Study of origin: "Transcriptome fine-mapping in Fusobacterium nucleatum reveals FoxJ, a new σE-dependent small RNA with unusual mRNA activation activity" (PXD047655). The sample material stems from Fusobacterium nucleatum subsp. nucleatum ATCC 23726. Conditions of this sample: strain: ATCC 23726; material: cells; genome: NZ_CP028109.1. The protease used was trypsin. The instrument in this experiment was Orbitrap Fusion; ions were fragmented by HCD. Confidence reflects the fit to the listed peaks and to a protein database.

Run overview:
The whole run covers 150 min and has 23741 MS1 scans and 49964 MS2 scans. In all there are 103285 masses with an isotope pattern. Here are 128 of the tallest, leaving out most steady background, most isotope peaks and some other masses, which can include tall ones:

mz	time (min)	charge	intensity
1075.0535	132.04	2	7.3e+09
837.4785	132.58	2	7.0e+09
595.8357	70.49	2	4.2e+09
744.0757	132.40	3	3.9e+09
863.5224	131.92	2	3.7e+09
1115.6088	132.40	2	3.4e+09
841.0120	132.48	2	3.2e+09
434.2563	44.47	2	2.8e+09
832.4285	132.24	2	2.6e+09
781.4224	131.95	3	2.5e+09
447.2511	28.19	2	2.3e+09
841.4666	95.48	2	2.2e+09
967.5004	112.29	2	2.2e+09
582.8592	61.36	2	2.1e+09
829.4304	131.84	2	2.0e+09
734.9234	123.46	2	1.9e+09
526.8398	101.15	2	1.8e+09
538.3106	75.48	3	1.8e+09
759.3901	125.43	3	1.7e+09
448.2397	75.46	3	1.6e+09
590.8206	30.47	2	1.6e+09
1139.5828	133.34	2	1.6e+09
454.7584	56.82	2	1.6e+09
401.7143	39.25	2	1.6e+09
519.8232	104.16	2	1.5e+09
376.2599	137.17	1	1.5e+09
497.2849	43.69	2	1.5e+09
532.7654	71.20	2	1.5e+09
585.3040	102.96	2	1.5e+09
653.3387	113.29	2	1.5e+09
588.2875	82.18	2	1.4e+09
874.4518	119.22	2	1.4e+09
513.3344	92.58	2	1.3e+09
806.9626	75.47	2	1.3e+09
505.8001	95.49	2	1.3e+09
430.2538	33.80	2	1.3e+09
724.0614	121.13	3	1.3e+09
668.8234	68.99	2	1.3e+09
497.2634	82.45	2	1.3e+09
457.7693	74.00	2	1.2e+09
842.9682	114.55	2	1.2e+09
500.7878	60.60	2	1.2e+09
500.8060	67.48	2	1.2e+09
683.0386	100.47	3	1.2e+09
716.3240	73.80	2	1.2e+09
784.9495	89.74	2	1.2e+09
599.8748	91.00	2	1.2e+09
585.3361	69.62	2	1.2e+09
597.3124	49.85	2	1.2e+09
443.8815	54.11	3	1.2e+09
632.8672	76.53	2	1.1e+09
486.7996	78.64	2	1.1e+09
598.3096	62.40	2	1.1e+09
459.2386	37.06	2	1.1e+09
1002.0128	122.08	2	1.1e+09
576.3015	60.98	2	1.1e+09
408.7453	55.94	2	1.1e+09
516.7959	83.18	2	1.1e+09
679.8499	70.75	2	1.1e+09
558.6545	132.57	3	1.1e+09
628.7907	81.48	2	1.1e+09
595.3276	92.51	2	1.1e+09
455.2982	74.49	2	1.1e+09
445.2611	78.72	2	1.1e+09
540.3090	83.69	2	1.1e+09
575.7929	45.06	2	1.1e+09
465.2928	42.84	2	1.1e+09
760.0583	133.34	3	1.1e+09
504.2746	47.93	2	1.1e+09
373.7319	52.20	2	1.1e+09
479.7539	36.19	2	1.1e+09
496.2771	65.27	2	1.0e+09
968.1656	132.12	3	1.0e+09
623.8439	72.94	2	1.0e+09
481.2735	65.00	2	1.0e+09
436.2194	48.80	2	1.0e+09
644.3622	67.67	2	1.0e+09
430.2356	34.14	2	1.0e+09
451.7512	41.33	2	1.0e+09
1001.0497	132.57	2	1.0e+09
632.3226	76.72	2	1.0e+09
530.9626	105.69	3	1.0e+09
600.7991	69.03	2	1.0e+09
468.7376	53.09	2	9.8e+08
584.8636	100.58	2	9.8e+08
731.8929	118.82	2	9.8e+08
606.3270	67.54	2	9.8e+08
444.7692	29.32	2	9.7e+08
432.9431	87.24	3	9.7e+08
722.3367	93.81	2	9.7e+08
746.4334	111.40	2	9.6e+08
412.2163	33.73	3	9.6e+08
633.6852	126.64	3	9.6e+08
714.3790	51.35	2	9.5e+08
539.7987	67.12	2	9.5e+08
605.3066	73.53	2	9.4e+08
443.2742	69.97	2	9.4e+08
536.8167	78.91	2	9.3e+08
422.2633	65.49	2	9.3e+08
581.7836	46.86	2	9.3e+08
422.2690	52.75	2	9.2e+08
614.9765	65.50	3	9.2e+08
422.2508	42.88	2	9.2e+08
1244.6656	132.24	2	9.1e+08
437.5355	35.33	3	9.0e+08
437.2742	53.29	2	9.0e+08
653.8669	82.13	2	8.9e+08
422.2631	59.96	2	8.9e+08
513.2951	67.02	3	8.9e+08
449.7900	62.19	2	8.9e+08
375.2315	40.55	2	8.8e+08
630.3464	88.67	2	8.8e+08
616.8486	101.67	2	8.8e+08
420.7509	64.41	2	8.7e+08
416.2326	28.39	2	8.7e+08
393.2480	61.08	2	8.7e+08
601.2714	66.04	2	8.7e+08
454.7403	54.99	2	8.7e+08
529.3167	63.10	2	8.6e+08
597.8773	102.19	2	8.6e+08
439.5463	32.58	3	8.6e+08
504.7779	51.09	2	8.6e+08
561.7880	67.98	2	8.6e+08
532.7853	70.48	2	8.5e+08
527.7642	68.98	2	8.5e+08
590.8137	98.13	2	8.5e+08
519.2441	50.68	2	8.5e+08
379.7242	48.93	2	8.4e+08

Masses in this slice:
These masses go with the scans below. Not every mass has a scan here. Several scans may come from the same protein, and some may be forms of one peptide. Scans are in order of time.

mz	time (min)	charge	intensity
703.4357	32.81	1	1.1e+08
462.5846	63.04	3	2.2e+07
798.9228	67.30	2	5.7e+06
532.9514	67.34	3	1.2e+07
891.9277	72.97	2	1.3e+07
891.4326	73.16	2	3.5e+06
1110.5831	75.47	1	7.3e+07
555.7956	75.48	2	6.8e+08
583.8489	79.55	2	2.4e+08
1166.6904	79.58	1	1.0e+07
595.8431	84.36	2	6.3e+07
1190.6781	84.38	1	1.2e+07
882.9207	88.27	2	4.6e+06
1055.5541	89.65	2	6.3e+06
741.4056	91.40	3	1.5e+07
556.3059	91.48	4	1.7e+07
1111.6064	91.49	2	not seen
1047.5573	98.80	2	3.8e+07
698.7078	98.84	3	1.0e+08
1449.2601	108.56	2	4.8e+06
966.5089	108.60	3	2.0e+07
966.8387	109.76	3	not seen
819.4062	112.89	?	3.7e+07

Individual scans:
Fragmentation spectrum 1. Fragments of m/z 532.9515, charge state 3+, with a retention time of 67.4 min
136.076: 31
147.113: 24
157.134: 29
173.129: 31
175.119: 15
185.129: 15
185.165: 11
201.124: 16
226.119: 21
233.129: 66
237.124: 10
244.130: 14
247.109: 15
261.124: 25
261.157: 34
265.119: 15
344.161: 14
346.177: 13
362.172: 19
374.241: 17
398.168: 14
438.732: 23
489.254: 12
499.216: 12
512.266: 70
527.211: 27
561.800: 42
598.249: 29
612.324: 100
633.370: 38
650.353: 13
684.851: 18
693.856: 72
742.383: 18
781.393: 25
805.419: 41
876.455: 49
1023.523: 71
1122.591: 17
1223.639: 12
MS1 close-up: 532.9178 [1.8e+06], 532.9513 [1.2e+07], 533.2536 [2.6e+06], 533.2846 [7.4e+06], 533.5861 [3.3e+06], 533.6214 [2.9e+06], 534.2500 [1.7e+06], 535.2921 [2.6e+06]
Peptide candidates:
#1 IPYTVFAGDK[Methyl]NTTR [85%]
#2 something unlisted [15%]
Ion assignments:
| m/z | ion |
|---|---|
| 175.119 | y1 |
| 633.370 | y5 |
| 805.419 | y7 |
| 876.455 | y8 |
| 438.732 | y8²⁺ |
| 1023.523 | y9 |
| 512.266 | y9²⁺ |
| 1122.591 | y10 |
| 561.800 | y10²⁺ |
| 1223.639 | y11 |
| 612.324 | y11²⁺ |
| 693.856 | y12²⁺ |
| 742.383 | y13²⁺ |
| 684.851 | y12-H2O²⁺ |
| 173.129 | int TV-CO |
| 201.124 | int TV |
| 233.129 | int PY-CO |
| 237.124 | int YT-CO |
| 247.109 | int YT-H2O |
| 261.124 | int PY |
| 265.119 | int YT |
| 344.161 | int PYT-H2O |
| 362.172 | int PYT |
| 136.076 | Y immonium |

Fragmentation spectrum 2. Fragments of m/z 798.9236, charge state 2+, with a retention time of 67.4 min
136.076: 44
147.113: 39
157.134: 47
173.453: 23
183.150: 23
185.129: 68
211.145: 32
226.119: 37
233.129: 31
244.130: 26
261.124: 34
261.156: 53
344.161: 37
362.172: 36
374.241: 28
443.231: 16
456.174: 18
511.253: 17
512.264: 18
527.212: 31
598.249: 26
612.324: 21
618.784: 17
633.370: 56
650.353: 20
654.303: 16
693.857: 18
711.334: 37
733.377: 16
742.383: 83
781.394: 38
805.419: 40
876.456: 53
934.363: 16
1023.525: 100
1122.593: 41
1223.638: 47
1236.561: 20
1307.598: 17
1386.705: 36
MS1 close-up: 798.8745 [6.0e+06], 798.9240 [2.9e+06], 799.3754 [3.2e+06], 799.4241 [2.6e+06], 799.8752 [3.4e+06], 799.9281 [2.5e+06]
Same neutral mass as scan 1, in a different charge state and at about the same time. Recurring here: that scan's y8, y9, y9²⁺, y10, y11, y11²⁺, y12²⁺ and y13²⁺.
Peptide candidates:
#1 IPYTVFAGDK[Methyl]NTTR [85%]
#2 something unlisted [15%]
Ion assignments:
| m/z | ion |
|---|---|
| 633.370 | y5 |
| 805.419 | y7 |
| 876.456 | y8 |
| 1023.525 | y9 |
| 512.264 | y9²⁺ |
| 1122.593 | y10 |
| 1223.638 | y11 |
| 612.324 | y11²⁺ |
| 1386.705 | y12 |
| 693.857 | y12²⁺ |
| 742.383 | y13²⁺ |
| 211.145 | b2 |
| 733.377 | y13-H2O²⁺ |
| 183.150 | a2 |
| 233.129 | int PY-CO |
| 261.124 | int PY |
| 344.161 | int PYT-H2O |
| 362.172 | int PYT |
| 511.253 | int YTVF |
| 136.076 | Y immonium |

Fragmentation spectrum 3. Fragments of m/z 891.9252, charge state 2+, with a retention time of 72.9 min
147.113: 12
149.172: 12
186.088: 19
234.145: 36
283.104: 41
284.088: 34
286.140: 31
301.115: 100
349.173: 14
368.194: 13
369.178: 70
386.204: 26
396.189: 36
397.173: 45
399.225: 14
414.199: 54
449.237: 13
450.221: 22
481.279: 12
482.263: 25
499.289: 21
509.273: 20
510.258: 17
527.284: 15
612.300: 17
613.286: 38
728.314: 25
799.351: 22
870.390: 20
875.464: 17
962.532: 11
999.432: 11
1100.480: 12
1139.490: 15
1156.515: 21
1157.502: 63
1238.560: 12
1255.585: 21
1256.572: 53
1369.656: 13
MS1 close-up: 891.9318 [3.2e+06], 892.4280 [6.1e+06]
Peptide candidates:
#1 QGDLIVGTEAADYTN[Deamidated]SK [99%]
Ion assignments:
| m/z | ion |
|---|---|
| 147.113 | y1 |
| 234.145 | y2 |
| 349.173 | y3 |
| 450.221 | y4 |
| 613.286 | y5 |
| 728.314 | y6 |
| 799.351 | y7 |
| 870.390 | y8 |
| 999.432 | y9 |
| 1100.480 | y10 |
| 1157.502 | y11 |
| 1256.572 | y12 |
| 1369.656 | y13 |
| 186.088 | b2 |
| 301.115 | b3 |
| 414.199 | b4 |
| 527.284 | b5 |
| 1139.490 | y11-H2O |
| 1238.560 | y12-H2O |
| 283.104 | b3-H2O |
| 284.088 | b3-NH3 |
| 396.189 | b4-H2O |
| 397.173 | b4-NH3 |
| 509.273 | b5-H2O |
| 510.258 | b5-NH3 |
| 386.204 | a4 |
| 499.289 | a5 |
| 286.140 | int GDL |
| 399.225 | int GDLI |

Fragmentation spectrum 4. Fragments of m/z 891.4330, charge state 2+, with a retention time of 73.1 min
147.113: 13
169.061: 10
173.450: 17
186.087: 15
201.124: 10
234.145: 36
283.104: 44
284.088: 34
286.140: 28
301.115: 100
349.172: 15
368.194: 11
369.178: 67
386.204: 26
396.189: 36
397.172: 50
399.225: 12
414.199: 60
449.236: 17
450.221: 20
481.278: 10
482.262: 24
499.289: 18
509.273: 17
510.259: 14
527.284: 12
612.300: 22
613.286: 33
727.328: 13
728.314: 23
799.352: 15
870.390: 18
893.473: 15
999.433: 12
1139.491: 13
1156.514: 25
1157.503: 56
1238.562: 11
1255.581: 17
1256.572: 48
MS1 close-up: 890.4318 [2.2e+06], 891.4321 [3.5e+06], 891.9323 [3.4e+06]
Compared with scan 3, this peptide measures about 0.98 Da lighter. Shared peaks include that scan's b2, b3, b4, b5, y1 and y2. Moved by the same mass: scan 3's y4 to 449.236, y5 to 612.300, y6 to 727.328, y11 to 1156.514, y12 to 1255.581.
Peptide candidates:
#1 QGDLIVGTEAADYTNSK [99%]
Ion assignments:
| m/z | ion |
|---|---|
| 147.113 | y1 |
| 234.145 | y2 |
| 449.236 | y4 |
| 612.300 | y5 |
| 727.328 | y6 |
| 1156.514 | y11 |
| 1255.581 | y12 |
| 186.087 | b2 |
| 301.115 | b3 |
| 414.199 | b4 |
| 527.284 | b5 |
| 1139.491 | y11-NH3 |
| 1238.562 | y12-NH3 |
| 169.061 | b2-NH3 |
| 283.104 | b3-H2O |
| 284.088 | b3-NH3 |
| 396.189 | b4-H2O |
| 397.172 | b4-NH3 |
| 509.273 | b5-H2O |
| 510.259 | b5-NH3 |
| 386.204 | a4 |
| 499.289 | a5 |
| 286.140 | int GDL |
| 399.225 | int GDLI |

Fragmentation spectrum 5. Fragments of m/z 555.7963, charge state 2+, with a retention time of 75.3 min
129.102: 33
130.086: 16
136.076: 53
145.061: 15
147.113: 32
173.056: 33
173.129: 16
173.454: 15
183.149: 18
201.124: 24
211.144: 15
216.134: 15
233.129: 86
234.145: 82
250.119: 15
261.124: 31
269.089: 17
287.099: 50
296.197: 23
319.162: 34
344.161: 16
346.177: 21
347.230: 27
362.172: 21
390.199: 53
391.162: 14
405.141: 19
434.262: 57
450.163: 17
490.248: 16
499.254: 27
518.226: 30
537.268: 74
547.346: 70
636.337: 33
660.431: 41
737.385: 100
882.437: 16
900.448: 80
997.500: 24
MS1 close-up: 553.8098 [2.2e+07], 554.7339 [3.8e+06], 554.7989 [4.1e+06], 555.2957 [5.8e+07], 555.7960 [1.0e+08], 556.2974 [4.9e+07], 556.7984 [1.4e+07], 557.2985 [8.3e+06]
Relative to scan 2, the neutral mass is about 486.25 Da lighter. The peaks in common include that scan's b2. Moved by the same mass: that scan's y5 to 147.113 (y1 here), y7 to 319.162 (y3 here), y8 to 390.199 (y4 here), y9 to 537.268 (y5 here), y10 to 636.337 (y6 here).
Peptide candidates:
#1 IPYTVFAGDK [99%]
Ion assignments:
| m/z | ion |
|---|---|
| 147.113 | y1 |
| 319.162 | y3 |
| 390.199 | y4 |
| 537.268 | y5 |
| 636.337 | y6 |
| 737.385 | y7 |
| 900.448 | y8 |
| 997.500 | y9 |
| 499.254 | y9²⁺ |
| 211.144 | b2 |
| 129.102 | y1-H2O |
| 130.086 | y1-NH3 |
| 882.437 | y8-H2O |
| 490.248 | y9-H2O²⁺ |
| 183.149 | a2 |
| 173.129 | int TV-CO |
| 201.124 | int TV |
| 233.129 | int PY-CO |
| 261.124 | int PY |
| 344.161 | int PYT-H2O |
| 362.172 | int PYT |
| 391.162 | int FAGD |
| 136.076 | Y immonium |
Probably co-isolated: DGNYIISISK (2+), giving b2 173.056, y2 234.145, b3 287.099, y3 347.230, y4 434.262, b4 450.163, y5 547.346, y6 660.431

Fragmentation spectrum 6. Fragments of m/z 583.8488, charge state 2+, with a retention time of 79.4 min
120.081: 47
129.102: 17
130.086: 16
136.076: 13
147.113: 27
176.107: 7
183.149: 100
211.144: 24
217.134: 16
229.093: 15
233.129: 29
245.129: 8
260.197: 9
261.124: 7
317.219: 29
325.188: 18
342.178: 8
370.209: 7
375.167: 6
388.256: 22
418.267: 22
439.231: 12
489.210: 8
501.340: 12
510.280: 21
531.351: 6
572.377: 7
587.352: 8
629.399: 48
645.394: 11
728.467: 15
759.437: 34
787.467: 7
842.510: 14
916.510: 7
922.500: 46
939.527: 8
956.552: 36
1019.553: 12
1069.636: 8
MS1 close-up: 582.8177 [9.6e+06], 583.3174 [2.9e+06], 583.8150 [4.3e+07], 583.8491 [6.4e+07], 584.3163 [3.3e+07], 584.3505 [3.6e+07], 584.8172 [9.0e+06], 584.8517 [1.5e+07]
Peptide candidates:
#1 PINNVGALAGLK [99%]
Ion assignments:
| m/z | ion |
|---|---|
| 147.113 | y1 |
| 260.197 | y2 |
| 317.219 | y3 |
| 388.256 | y4 |
| 501.340 | y5 |
| 572.377 | y6 |
| 629.399 | y7 |
| 728.467 | y8 |
| 842.510 | y9 |
| 956.552 | y10 |
| 1069.636 | y11 |
| 211.144 | b2 |
| 325.188 | b3 |
| 439.231 | b4 |
| 129.102 | y1-H2O |
| 130.086 | y1-NH3 |
| 939.527 | y10-NH3 |
| 183.149 | a2 |
| 229.093 | int NN |
| 342.178 | int INN |

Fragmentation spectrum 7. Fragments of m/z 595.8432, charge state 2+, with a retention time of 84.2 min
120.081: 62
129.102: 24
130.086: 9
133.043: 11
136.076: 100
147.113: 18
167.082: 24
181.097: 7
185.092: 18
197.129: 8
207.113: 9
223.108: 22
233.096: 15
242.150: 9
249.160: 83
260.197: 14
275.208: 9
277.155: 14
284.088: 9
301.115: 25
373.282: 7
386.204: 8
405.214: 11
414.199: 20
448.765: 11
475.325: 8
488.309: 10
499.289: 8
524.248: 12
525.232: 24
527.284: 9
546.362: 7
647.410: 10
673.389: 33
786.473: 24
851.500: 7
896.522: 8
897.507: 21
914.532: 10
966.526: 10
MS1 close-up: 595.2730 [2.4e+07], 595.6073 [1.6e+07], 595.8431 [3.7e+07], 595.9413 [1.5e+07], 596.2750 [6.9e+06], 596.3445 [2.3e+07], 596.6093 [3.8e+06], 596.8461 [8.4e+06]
Peptide candidates:
#1 YIQLGQDIIK [99%]
Ion assignments:
| m/z | ion |
|---|---|
| 147.113 | y1 |
| 260.197 | y2 |
| 373.282 | y3 |
| 488.309 | y4 |
| 673.389 | y6 |
| 786.473 | y7 |
| 914.532 | y8 |
| 277.155 | b2 |
| 405.214 | b3 |
| 129.102 | y1-H2O |
| 130.086 | y1-NH3 |
| 896.522 | y8-H2O |
| 897.507 | y8-NH3 |
| 448.765 | y8-H2O²⁺ |
| 249.160 | a2 |
| 242.150 | int IQ |
| 301.115 | int GQD |
| 414.199 | int LGQD |
| 136.076 | Y immonium |

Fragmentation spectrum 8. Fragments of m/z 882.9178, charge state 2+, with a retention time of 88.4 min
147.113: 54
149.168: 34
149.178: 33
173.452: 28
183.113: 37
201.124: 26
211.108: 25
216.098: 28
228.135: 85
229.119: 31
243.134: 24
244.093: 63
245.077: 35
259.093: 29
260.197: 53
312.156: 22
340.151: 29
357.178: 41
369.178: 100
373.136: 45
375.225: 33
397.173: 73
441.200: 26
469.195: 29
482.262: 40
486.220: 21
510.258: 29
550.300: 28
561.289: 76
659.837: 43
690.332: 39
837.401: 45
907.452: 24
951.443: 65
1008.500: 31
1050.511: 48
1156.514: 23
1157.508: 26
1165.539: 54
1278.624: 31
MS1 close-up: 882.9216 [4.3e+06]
Peptide candidates:
#1 INEELDVNFEGEDLK via the M+1 peak [90%]
Ion assignments:
| m/z | ion |
|---|---|
| 147.113 | y1 |
| 260.197 | y2 |
| 375.225 | y3 |
| 561.289 | y5 |
| 690.332 | y6 |
| 837.401 | y7 |
| 951.443 | y8 |
| 1050.511 | y9 |
| 1165.539 | y10 |
| 1278.624 | y11 |
| 228.135 | b2 |
| 357.178 | b3 |
| 486.220 | b4 |
| 211.108 | b2-NH3 |
| 340.151 | b3-NH3 |
| 469.195 | b4-NH3 |
| 201.124 | int LD-CO |
| 216.098 | int NE-CO |
| 229.119 | int LD |
| 243.134 | int EL |
| 244.093 | int NE |
| 245.077 | int ED |
| 259.093 | int EE |
| 373.136 | int NEE |

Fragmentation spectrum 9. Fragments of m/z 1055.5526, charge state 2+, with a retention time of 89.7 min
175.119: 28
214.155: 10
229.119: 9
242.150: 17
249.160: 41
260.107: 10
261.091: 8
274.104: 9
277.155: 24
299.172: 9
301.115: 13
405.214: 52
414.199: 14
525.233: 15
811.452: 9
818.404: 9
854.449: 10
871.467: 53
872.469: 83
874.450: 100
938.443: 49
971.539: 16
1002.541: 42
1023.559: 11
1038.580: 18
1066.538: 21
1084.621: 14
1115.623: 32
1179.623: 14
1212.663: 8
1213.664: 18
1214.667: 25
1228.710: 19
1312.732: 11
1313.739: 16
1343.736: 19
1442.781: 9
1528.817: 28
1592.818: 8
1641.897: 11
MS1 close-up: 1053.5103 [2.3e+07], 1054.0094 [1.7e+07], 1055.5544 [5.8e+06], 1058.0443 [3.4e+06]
Compared with scan 7, the neutral mass is about 919.42 Da heavier. The peaks in common include that scan's b2 and b3. Shifted by that mass: scan 7's y1 to 1066.538 (y8 here), y2 to 1179.623 (y9 here), y6 to 1592.818 (y13 here).
Peptide candidates:
#1 YIQLGQDIIKPYNEM[Oxidation]IR [99%]
Ion assignments:
| m/z | ion |
|---|---|
| 175.119 | y1 |
| 938.443 | y7 |
| 1066.538 | y8 |
| 1179.623 | y9 |
| 1592.818 | y13 |
| 277.155 | b2 |
| 405.214 | b3 |
| 818.404 | b7 |
| 874.450 | y7-CH4SO |
| 1002.541 | y8-CH4SO |
| 1115.623 | y9-CH4SO |
| 1228.710 | y10-CH4SO |
| 1343.736 | y11-CH4SO |
| 1641.897 | y14-CH4SO |
| 1528.817 | b13-H2O |
| 249.160 | a2 |
| 1023.559 | p-CH4SO²⁺ |
| 299.172 | int QLG |
| 301.115 | int GQD |
| 414.199 | int LGQD |

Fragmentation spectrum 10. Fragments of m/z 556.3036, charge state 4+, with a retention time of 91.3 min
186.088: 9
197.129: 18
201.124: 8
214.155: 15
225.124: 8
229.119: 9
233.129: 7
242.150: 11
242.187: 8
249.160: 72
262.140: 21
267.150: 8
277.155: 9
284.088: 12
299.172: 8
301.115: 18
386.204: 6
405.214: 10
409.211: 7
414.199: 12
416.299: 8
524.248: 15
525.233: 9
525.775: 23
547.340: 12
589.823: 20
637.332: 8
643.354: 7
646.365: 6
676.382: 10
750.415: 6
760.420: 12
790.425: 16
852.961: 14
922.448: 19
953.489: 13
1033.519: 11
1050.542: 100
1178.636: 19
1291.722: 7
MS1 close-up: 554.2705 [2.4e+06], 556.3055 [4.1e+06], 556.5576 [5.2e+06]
Against scan 7, the neutral mass is about 1031.51 Da heavier. Recurring here: scan 7's b2 and b3. Shifted by that mass: that scan's y1 to 1178.636 (y9 here), y2 to 1291.722 (y10 here).
Peptide candidates:
#1 YIQLGQDIIKPYNEMIRK [99%]
Ion assignments:
| m/z | ion |
|---|---|
| 416.299 | y3 |
| 547.340 | y4 |
| 676.382 | y5 |
| 790.425 | y6 |
| 953.489 | y7 |
| 1050.542 | y8 |
| 525.775 | y8²⁺ |
| 1178.636 | y9 |
| 589.823 | y9²⁺ |
| 1291.722 | y10 |
| 646.365 | y10²⁺ |
| 760.420 | y12²⁺ |
| 852.961 | y14²⁺ |
| 277.155 | b2 |
| 405.214 | b3 |
| 1033.519 | y8-NH3 |
| 249.160 | a2 |
| 186.088 | int GQ |
| 201.124 | int DI-CO |
| 214.155 | int IQ-CO |
| 229.119 | int DI |
| 242.150 | int IQ |
| 242.187 | int IK |
| 299.172 | int QLG |
| 301.115 | int GQD |
| 414.199 | int LGQD |

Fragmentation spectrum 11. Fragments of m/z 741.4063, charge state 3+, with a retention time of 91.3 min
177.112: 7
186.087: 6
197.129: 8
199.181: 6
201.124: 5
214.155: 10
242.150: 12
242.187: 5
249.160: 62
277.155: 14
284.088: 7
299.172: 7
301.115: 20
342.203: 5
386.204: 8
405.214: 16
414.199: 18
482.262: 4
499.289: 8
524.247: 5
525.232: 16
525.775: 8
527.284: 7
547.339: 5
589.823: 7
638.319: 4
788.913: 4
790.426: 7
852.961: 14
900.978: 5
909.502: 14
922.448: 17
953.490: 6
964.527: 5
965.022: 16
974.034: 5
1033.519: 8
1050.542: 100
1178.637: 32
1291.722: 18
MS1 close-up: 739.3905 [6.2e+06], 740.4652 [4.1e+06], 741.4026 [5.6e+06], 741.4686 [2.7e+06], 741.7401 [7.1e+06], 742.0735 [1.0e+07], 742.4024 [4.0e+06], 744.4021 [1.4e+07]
The same neutral mass as scan 10, in a different charge state and at about the same time. Shared peaks include that scan's y6, y7, y8, y8²⁺, y9, y9²⁺, y10 and y14²⁺.
Peptide candidates:
#1 YIQLGQDIIKPYNEMIRK [99%]
Ion assignments:
| m/z | ion |
|---|---|
| 547.339 | y4 |
| 790.426 | y6 |
| 953.490 | y7 |
| 1050.542 | y8 |
| 525.775 | y8²⁺ |
| 1178.637 | y9 |
| 589.823 | y9²⁺ |
| 1291.722 | y10 |
| 852.961 | y14²⁺ |
| 909.502 | y15²⁺ |
| 277.155 | b2 |
| 405.214 | b3 |
| 1033.519 | y8-NH3 |
| 964.527 | y16-H2O²⁺ |
| 965.022 | y16-NH3²⁺ |
| 249.160 | a2 |
| 186.087 | int GQ |
| 214.155 | int IQ-CO |
| 242.150 | int IQ |
| 242.187 | int IK |
| 299.172 | int QLG |
| 301.115 | int GQD |
| 342.203 | int DII |
| 414.199 | int LGQD |

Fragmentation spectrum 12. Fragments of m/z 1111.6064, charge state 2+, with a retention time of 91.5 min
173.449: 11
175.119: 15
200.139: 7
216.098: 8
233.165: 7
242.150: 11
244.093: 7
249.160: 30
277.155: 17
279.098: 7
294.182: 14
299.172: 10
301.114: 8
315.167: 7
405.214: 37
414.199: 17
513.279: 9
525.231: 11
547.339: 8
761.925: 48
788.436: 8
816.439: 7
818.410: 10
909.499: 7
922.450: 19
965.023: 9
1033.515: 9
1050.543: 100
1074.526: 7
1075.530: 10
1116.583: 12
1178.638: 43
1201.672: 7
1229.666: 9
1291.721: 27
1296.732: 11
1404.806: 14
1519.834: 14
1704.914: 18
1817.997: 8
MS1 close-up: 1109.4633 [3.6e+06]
The same neutral mass as scan 11, at another charge and at about the same time. The peaks in common include scan 11's b2, b3, y4, y8, y9, y10 and y15²⁺.
Peptide candidates:
#1 YIQLGQDIIKPYNEMIRK [99%]
Ion assignments:
| m/z | ion |
|---|---|
| 547.339 | y4 |
| 1050.543 | y8 |
| 1178.638 | y9 |
| 1291.721 | y10 |
| 1404.806 | y11 |
| 1519.834 | y12 |
| 1704.914 | y14 |
| 1817.997 | y15 |
| 909.499 | y15²⁺ |
| 277.155 | b2 |
| 405.214 | b3 |
| 818.410 | b7 |
| 1033.515 | y8-NH3 |
| 965.023 | y16-NH3²⁺ |
| 249.160 | a2 |
| 216.098 | int QD-CO |
| 242.150 | int IQ |
| 244.093 | int QD |
| 299.172 | int QLG |
| 301.114 | int GQD |
| 414.199 | int LGQD |

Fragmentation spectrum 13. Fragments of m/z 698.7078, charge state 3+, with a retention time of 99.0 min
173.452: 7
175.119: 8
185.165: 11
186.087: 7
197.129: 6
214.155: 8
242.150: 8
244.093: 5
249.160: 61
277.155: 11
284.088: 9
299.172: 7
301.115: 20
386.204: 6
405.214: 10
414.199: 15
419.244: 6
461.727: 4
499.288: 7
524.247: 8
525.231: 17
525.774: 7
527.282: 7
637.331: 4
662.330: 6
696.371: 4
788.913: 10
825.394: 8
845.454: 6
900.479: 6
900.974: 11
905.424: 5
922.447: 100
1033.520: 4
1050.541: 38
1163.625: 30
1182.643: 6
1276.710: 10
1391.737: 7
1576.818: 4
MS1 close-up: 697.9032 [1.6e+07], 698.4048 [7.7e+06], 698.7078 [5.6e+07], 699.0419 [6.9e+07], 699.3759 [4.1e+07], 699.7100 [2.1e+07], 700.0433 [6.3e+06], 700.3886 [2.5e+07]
Compared with scan 9, this peptide measures about 15.99 Da lighter. The peaks in common include scan 9's b2, b3 and y1. Shifted by that mass: scan 9's y7 to 922.447, y8 to 1050.541, y9 to 1163.625, y13 to 1576.818.
Peptide candidates:
#1 YIQLGQDIIKPYNEMIR [99%]
Ion assignments:
| m/z | ion |
|---|---|
| 175.119 | y1 |
| 419.244 | y3 |
| 662.330 | y5 |
| 825.394 | y6 |
| 922.447 | y7 |
| 461.727 | y7²⁺ |
| 1050.541 | y8 |
| 525.774 | y8²⁺ |
| 1163.625 | y9 |
| 1276.710 | y10 |
| 1391.737 | y11 |
| 696.371 | y11²⁺ |
| 1576.818 | y13 |
| 788.913 | y13²⁺ |
| 845.454 | y14²⁺ |
| 277.155 | b2 |
| 405.214 | b3 |
| 905.424 | y7-NH3 |
| 1033.520 | y8-NH3 |
| 900.479 | y15-H2O²⁺ |
| 900.974 | y15-NH3²⁺ |
| 249.160 | a2 |
| 186.087 | int GQ |
| 214.155 | int IQ-CO |
| 242.150 | int IQ |
| 244.093 | int QD |
| 299.172 | int QLG |
| 301.115 | int GQD |
| 414.199 | int LGQD |

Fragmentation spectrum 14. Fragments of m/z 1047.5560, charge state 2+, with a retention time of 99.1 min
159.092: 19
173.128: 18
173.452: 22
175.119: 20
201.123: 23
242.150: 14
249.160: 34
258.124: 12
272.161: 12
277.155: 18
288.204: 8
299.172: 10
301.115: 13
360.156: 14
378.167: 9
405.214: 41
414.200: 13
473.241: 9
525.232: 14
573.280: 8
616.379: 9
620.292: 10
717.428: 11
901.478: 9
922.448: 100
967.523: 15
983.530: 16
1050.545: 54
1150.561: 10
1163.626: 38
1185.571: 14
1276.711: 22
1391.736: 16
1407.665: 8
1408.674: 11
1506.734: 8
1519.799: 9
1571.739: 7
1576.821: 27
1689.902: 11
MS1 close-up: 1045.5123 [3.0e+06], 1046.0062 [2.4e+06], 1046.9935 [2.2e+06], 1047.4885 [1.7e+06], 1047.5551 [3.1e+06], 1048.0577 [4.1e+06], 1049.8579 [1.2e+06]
Same neutral mass as scan 13, in a different charge state and at about the same time. Recurring here: that scan's b3, y1, y7, y8, y9, y10, y11 and y13.
Peptide candidates:
#1 YIQLGQDIIKPYNEMIR [99%]
Ion assignments:
| m/z | ion |
|---|---|
| 175.119 | y1 |
| 288.204 | y2 |
| 922.448 | y7 |
| 1050.545 | y8 |
| 1163.626 | y9 |
| 1276.711 | y10 |
| 1391.736 | y11 |
| 1519.799 | y12 |
| 1576.821 | y13 |
| 1689.902 | y14 |
| 277.155 | b2 |
| 405.214 | b3 |
| 249.160 | a2 |
| 242.150 | int IQ |
| 299.172 | int QLG |
| 301.115 | int GQD |
| 414.200 | int LGQD |
Probably co-isolated: EFTLVVAADGSTATLTDAEGK (2+), giving b3 378.167, y6 620.292, y12 1150.561, y15 1407.665, y16 1506.734

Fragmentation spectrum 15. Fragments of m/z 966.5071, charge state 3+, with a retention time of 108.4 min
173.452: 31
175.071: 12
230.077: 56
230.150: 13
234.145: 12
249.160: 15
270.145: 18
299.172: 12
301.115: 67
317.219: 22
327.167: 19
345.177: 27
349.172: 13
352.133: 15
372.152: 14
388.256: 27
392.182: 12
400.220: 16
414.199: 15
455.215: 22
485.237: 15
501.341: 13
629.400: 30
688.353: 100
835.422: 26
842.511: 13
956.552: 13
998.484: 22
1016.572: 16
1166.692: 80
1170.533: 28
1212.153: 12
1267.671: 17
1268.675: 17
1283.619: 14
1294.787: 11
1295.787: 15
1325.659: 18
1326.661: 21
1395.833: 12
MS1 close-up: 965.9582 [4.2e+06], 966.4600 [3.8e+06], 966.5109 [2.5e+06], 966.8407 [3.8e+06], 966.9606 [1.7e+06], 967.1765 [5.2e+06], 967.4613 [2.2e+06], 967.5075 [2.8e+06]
Against scan 6, this peptide measures about 1730.82 Da heavier. Recurring here: that scan's y3, y4, y5, y7, y9 and y10.
Peptide candidates:
#1 SSIGMYLDTSGINYTKPINNVGALAGLK [90%]
Ion assignments:
| m/z | ion |
|---|---|
| 317.219 | y3 |
| 388.256 | y4 |
| 501.341 | y5 |
| 629.400 | y7 |
| 842.511 | y9 |
| 956.552 | y10 |
| 1166.692 | y12 |
| 1294.787 | y13 |
| 1395.833 | y14 |
| 175.071 | b2 |
| 345.177 | b4 |
| 270.145 | b3-H2O |
| 327.167 | b4-H2O |
| 352.133 | int GMY |
| 392.182 | int YLD |
| 1295.787 | y13 isotope |

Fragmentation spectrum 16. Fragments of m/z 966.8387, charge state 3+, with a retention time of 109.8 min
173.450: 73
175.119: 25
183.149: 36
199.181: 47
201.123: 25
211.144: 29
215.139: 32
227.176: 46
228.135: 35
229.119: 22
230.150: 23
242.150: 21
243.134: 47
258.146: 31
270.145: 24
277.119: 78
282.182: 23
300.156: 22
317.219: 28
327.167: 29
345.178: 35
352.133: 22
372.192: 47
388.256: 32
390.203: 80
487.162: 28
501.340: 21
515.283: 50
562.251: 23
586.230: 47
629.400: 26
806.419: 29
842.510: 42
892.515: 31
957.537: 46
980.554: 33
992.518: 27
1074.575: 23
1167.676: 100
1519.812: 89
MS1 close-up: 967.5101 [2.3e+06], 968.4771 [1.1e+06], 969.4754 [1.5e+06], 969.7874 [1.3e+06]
Against scan 15, this peptide measures about 0.99 Da heavier. Recurring here: that scan's b4, y3, y4, y5, y7 and y9. Moved by the same mass: that scan's y10 to 957.537, y12 to 1167.676.
Peptide candidates:
#1 SSIGMYLDTSGINYTKPIN[Deamidated]NVGALAGLK [85%]
#2 something unlisted [15%]
Ion assignments:
| m/z | ion |
|---|---|
| 317.219 | y3 |
| 388.256 | y4 |
| 501.340 | y5 |
| 629.400 | y7 |
| 842.510 | y9 |
| 957.537 | y10 |
| 1167.676 | y12 |
| 345.178 | b4 |
| 270.145 | b3-H2O |
| 327.167 | b4-H2O |
| 228.135 | int VGA |
| 242.150 | int GAL |
| 258.146 | int SIG |
| 352.133 | int GMY |

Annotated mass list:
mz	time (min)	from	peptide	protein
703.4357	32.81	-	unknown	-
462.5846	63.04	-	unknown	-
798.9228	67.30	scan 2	IPYTVFAGDK[Methyl]NTTR	Autotransporter beta-domain protein (D5RDJ8)
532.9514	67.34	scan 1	IPYTVFAGDK[Methyl]NTTR	Autotransporter beta-domain protein (D5RDJ8)
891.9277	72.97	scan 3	QGDLIVGTEAADYTN[Deamidated]SK	Autotransporter beta-domain protein (D5RDJ8)
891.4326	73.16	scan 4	QGDLIVGTEAADYTNSK	Autotransporter beta-domain protein (D5RDJ8)
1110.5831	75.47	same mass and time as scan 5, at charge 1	IPYTVFAGDK	Autotransporter beta-domain protein (D5RDJ8)
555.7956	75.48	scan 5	IPYTVFAGDK	Autotransporter beta-domain protein (D5RDJ8)
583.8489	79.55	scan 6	PINNVGALAGLK	Autotransporter beta-domain protein (D5RDJ8)
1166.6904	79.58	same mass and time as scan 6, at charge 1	PINNVGALAGLK	Autotransporter beta-domain protein (D5RDJ8)
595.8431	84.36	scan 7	YIQLGQDIIK	Autotransporter beta-domain protein (D5RDJ8)
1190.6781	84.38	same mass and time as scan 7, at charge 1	YIQLGQDIIK	Autotransporter beta-domain protein (D5RDJ8)
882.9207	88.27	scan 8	INEELDVNFEGEDLK via the M+1 peak	dnaN
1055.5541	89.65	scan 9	YIQLGQDIIKPYNEM[Oxidation]IR	Autotransporter beta-domain protein (D5RDJ8)
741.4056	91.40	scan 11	YIQLGQDIIKPYNEMIRK	Autotransporter beta-domain protein (D5RDJ8)
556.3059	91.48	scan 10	YIQLGQDIIKPYNEMIRK	Autotransporter beta-domain protein (D5RDJ8)
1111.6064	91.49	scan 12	YIQLGQDIIKPYNEMIRK	Autotransporter beta-domain protein (D5RDJ8)
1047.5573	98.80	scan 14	YIQLGQDIIKPYNEMIR	Autotransporter beta-domain protein (D5RDJ8)
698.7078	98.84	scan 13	YIQLGQDIIKPYNEMIR	Autotransporter beta-domain protein (D5RDJ8)
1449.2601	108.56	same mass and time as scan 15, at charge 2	SSIGMYLDTSGINYTKPINNVGALAGLK	Autotransporter beta-domain protein (D5RDJ8)
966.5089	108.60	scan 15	SSIGMYLDTSGINYTKPINNVGALAGLK	Autotransporter beta-domain protein (D5RDJ8)
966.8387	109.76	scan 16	SSIGMYLDTSGINYTKPIN[Deamidated]NVGALAGLK	Autotransporter beta-domain protein (D5RDJ8)
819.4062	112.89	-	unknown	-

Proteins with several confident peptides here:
- Scans 1, 2, 3, 4, 5, 6, 7, 9, 10, 11, 12, 13, 14, 15 and 16: 8 peptides of Autotransporter beta-domain protein (HMPREF0397_1283, D5RDJ8). These scans cover residues 1895-1957 and 1992-2005 of its 2368 residues.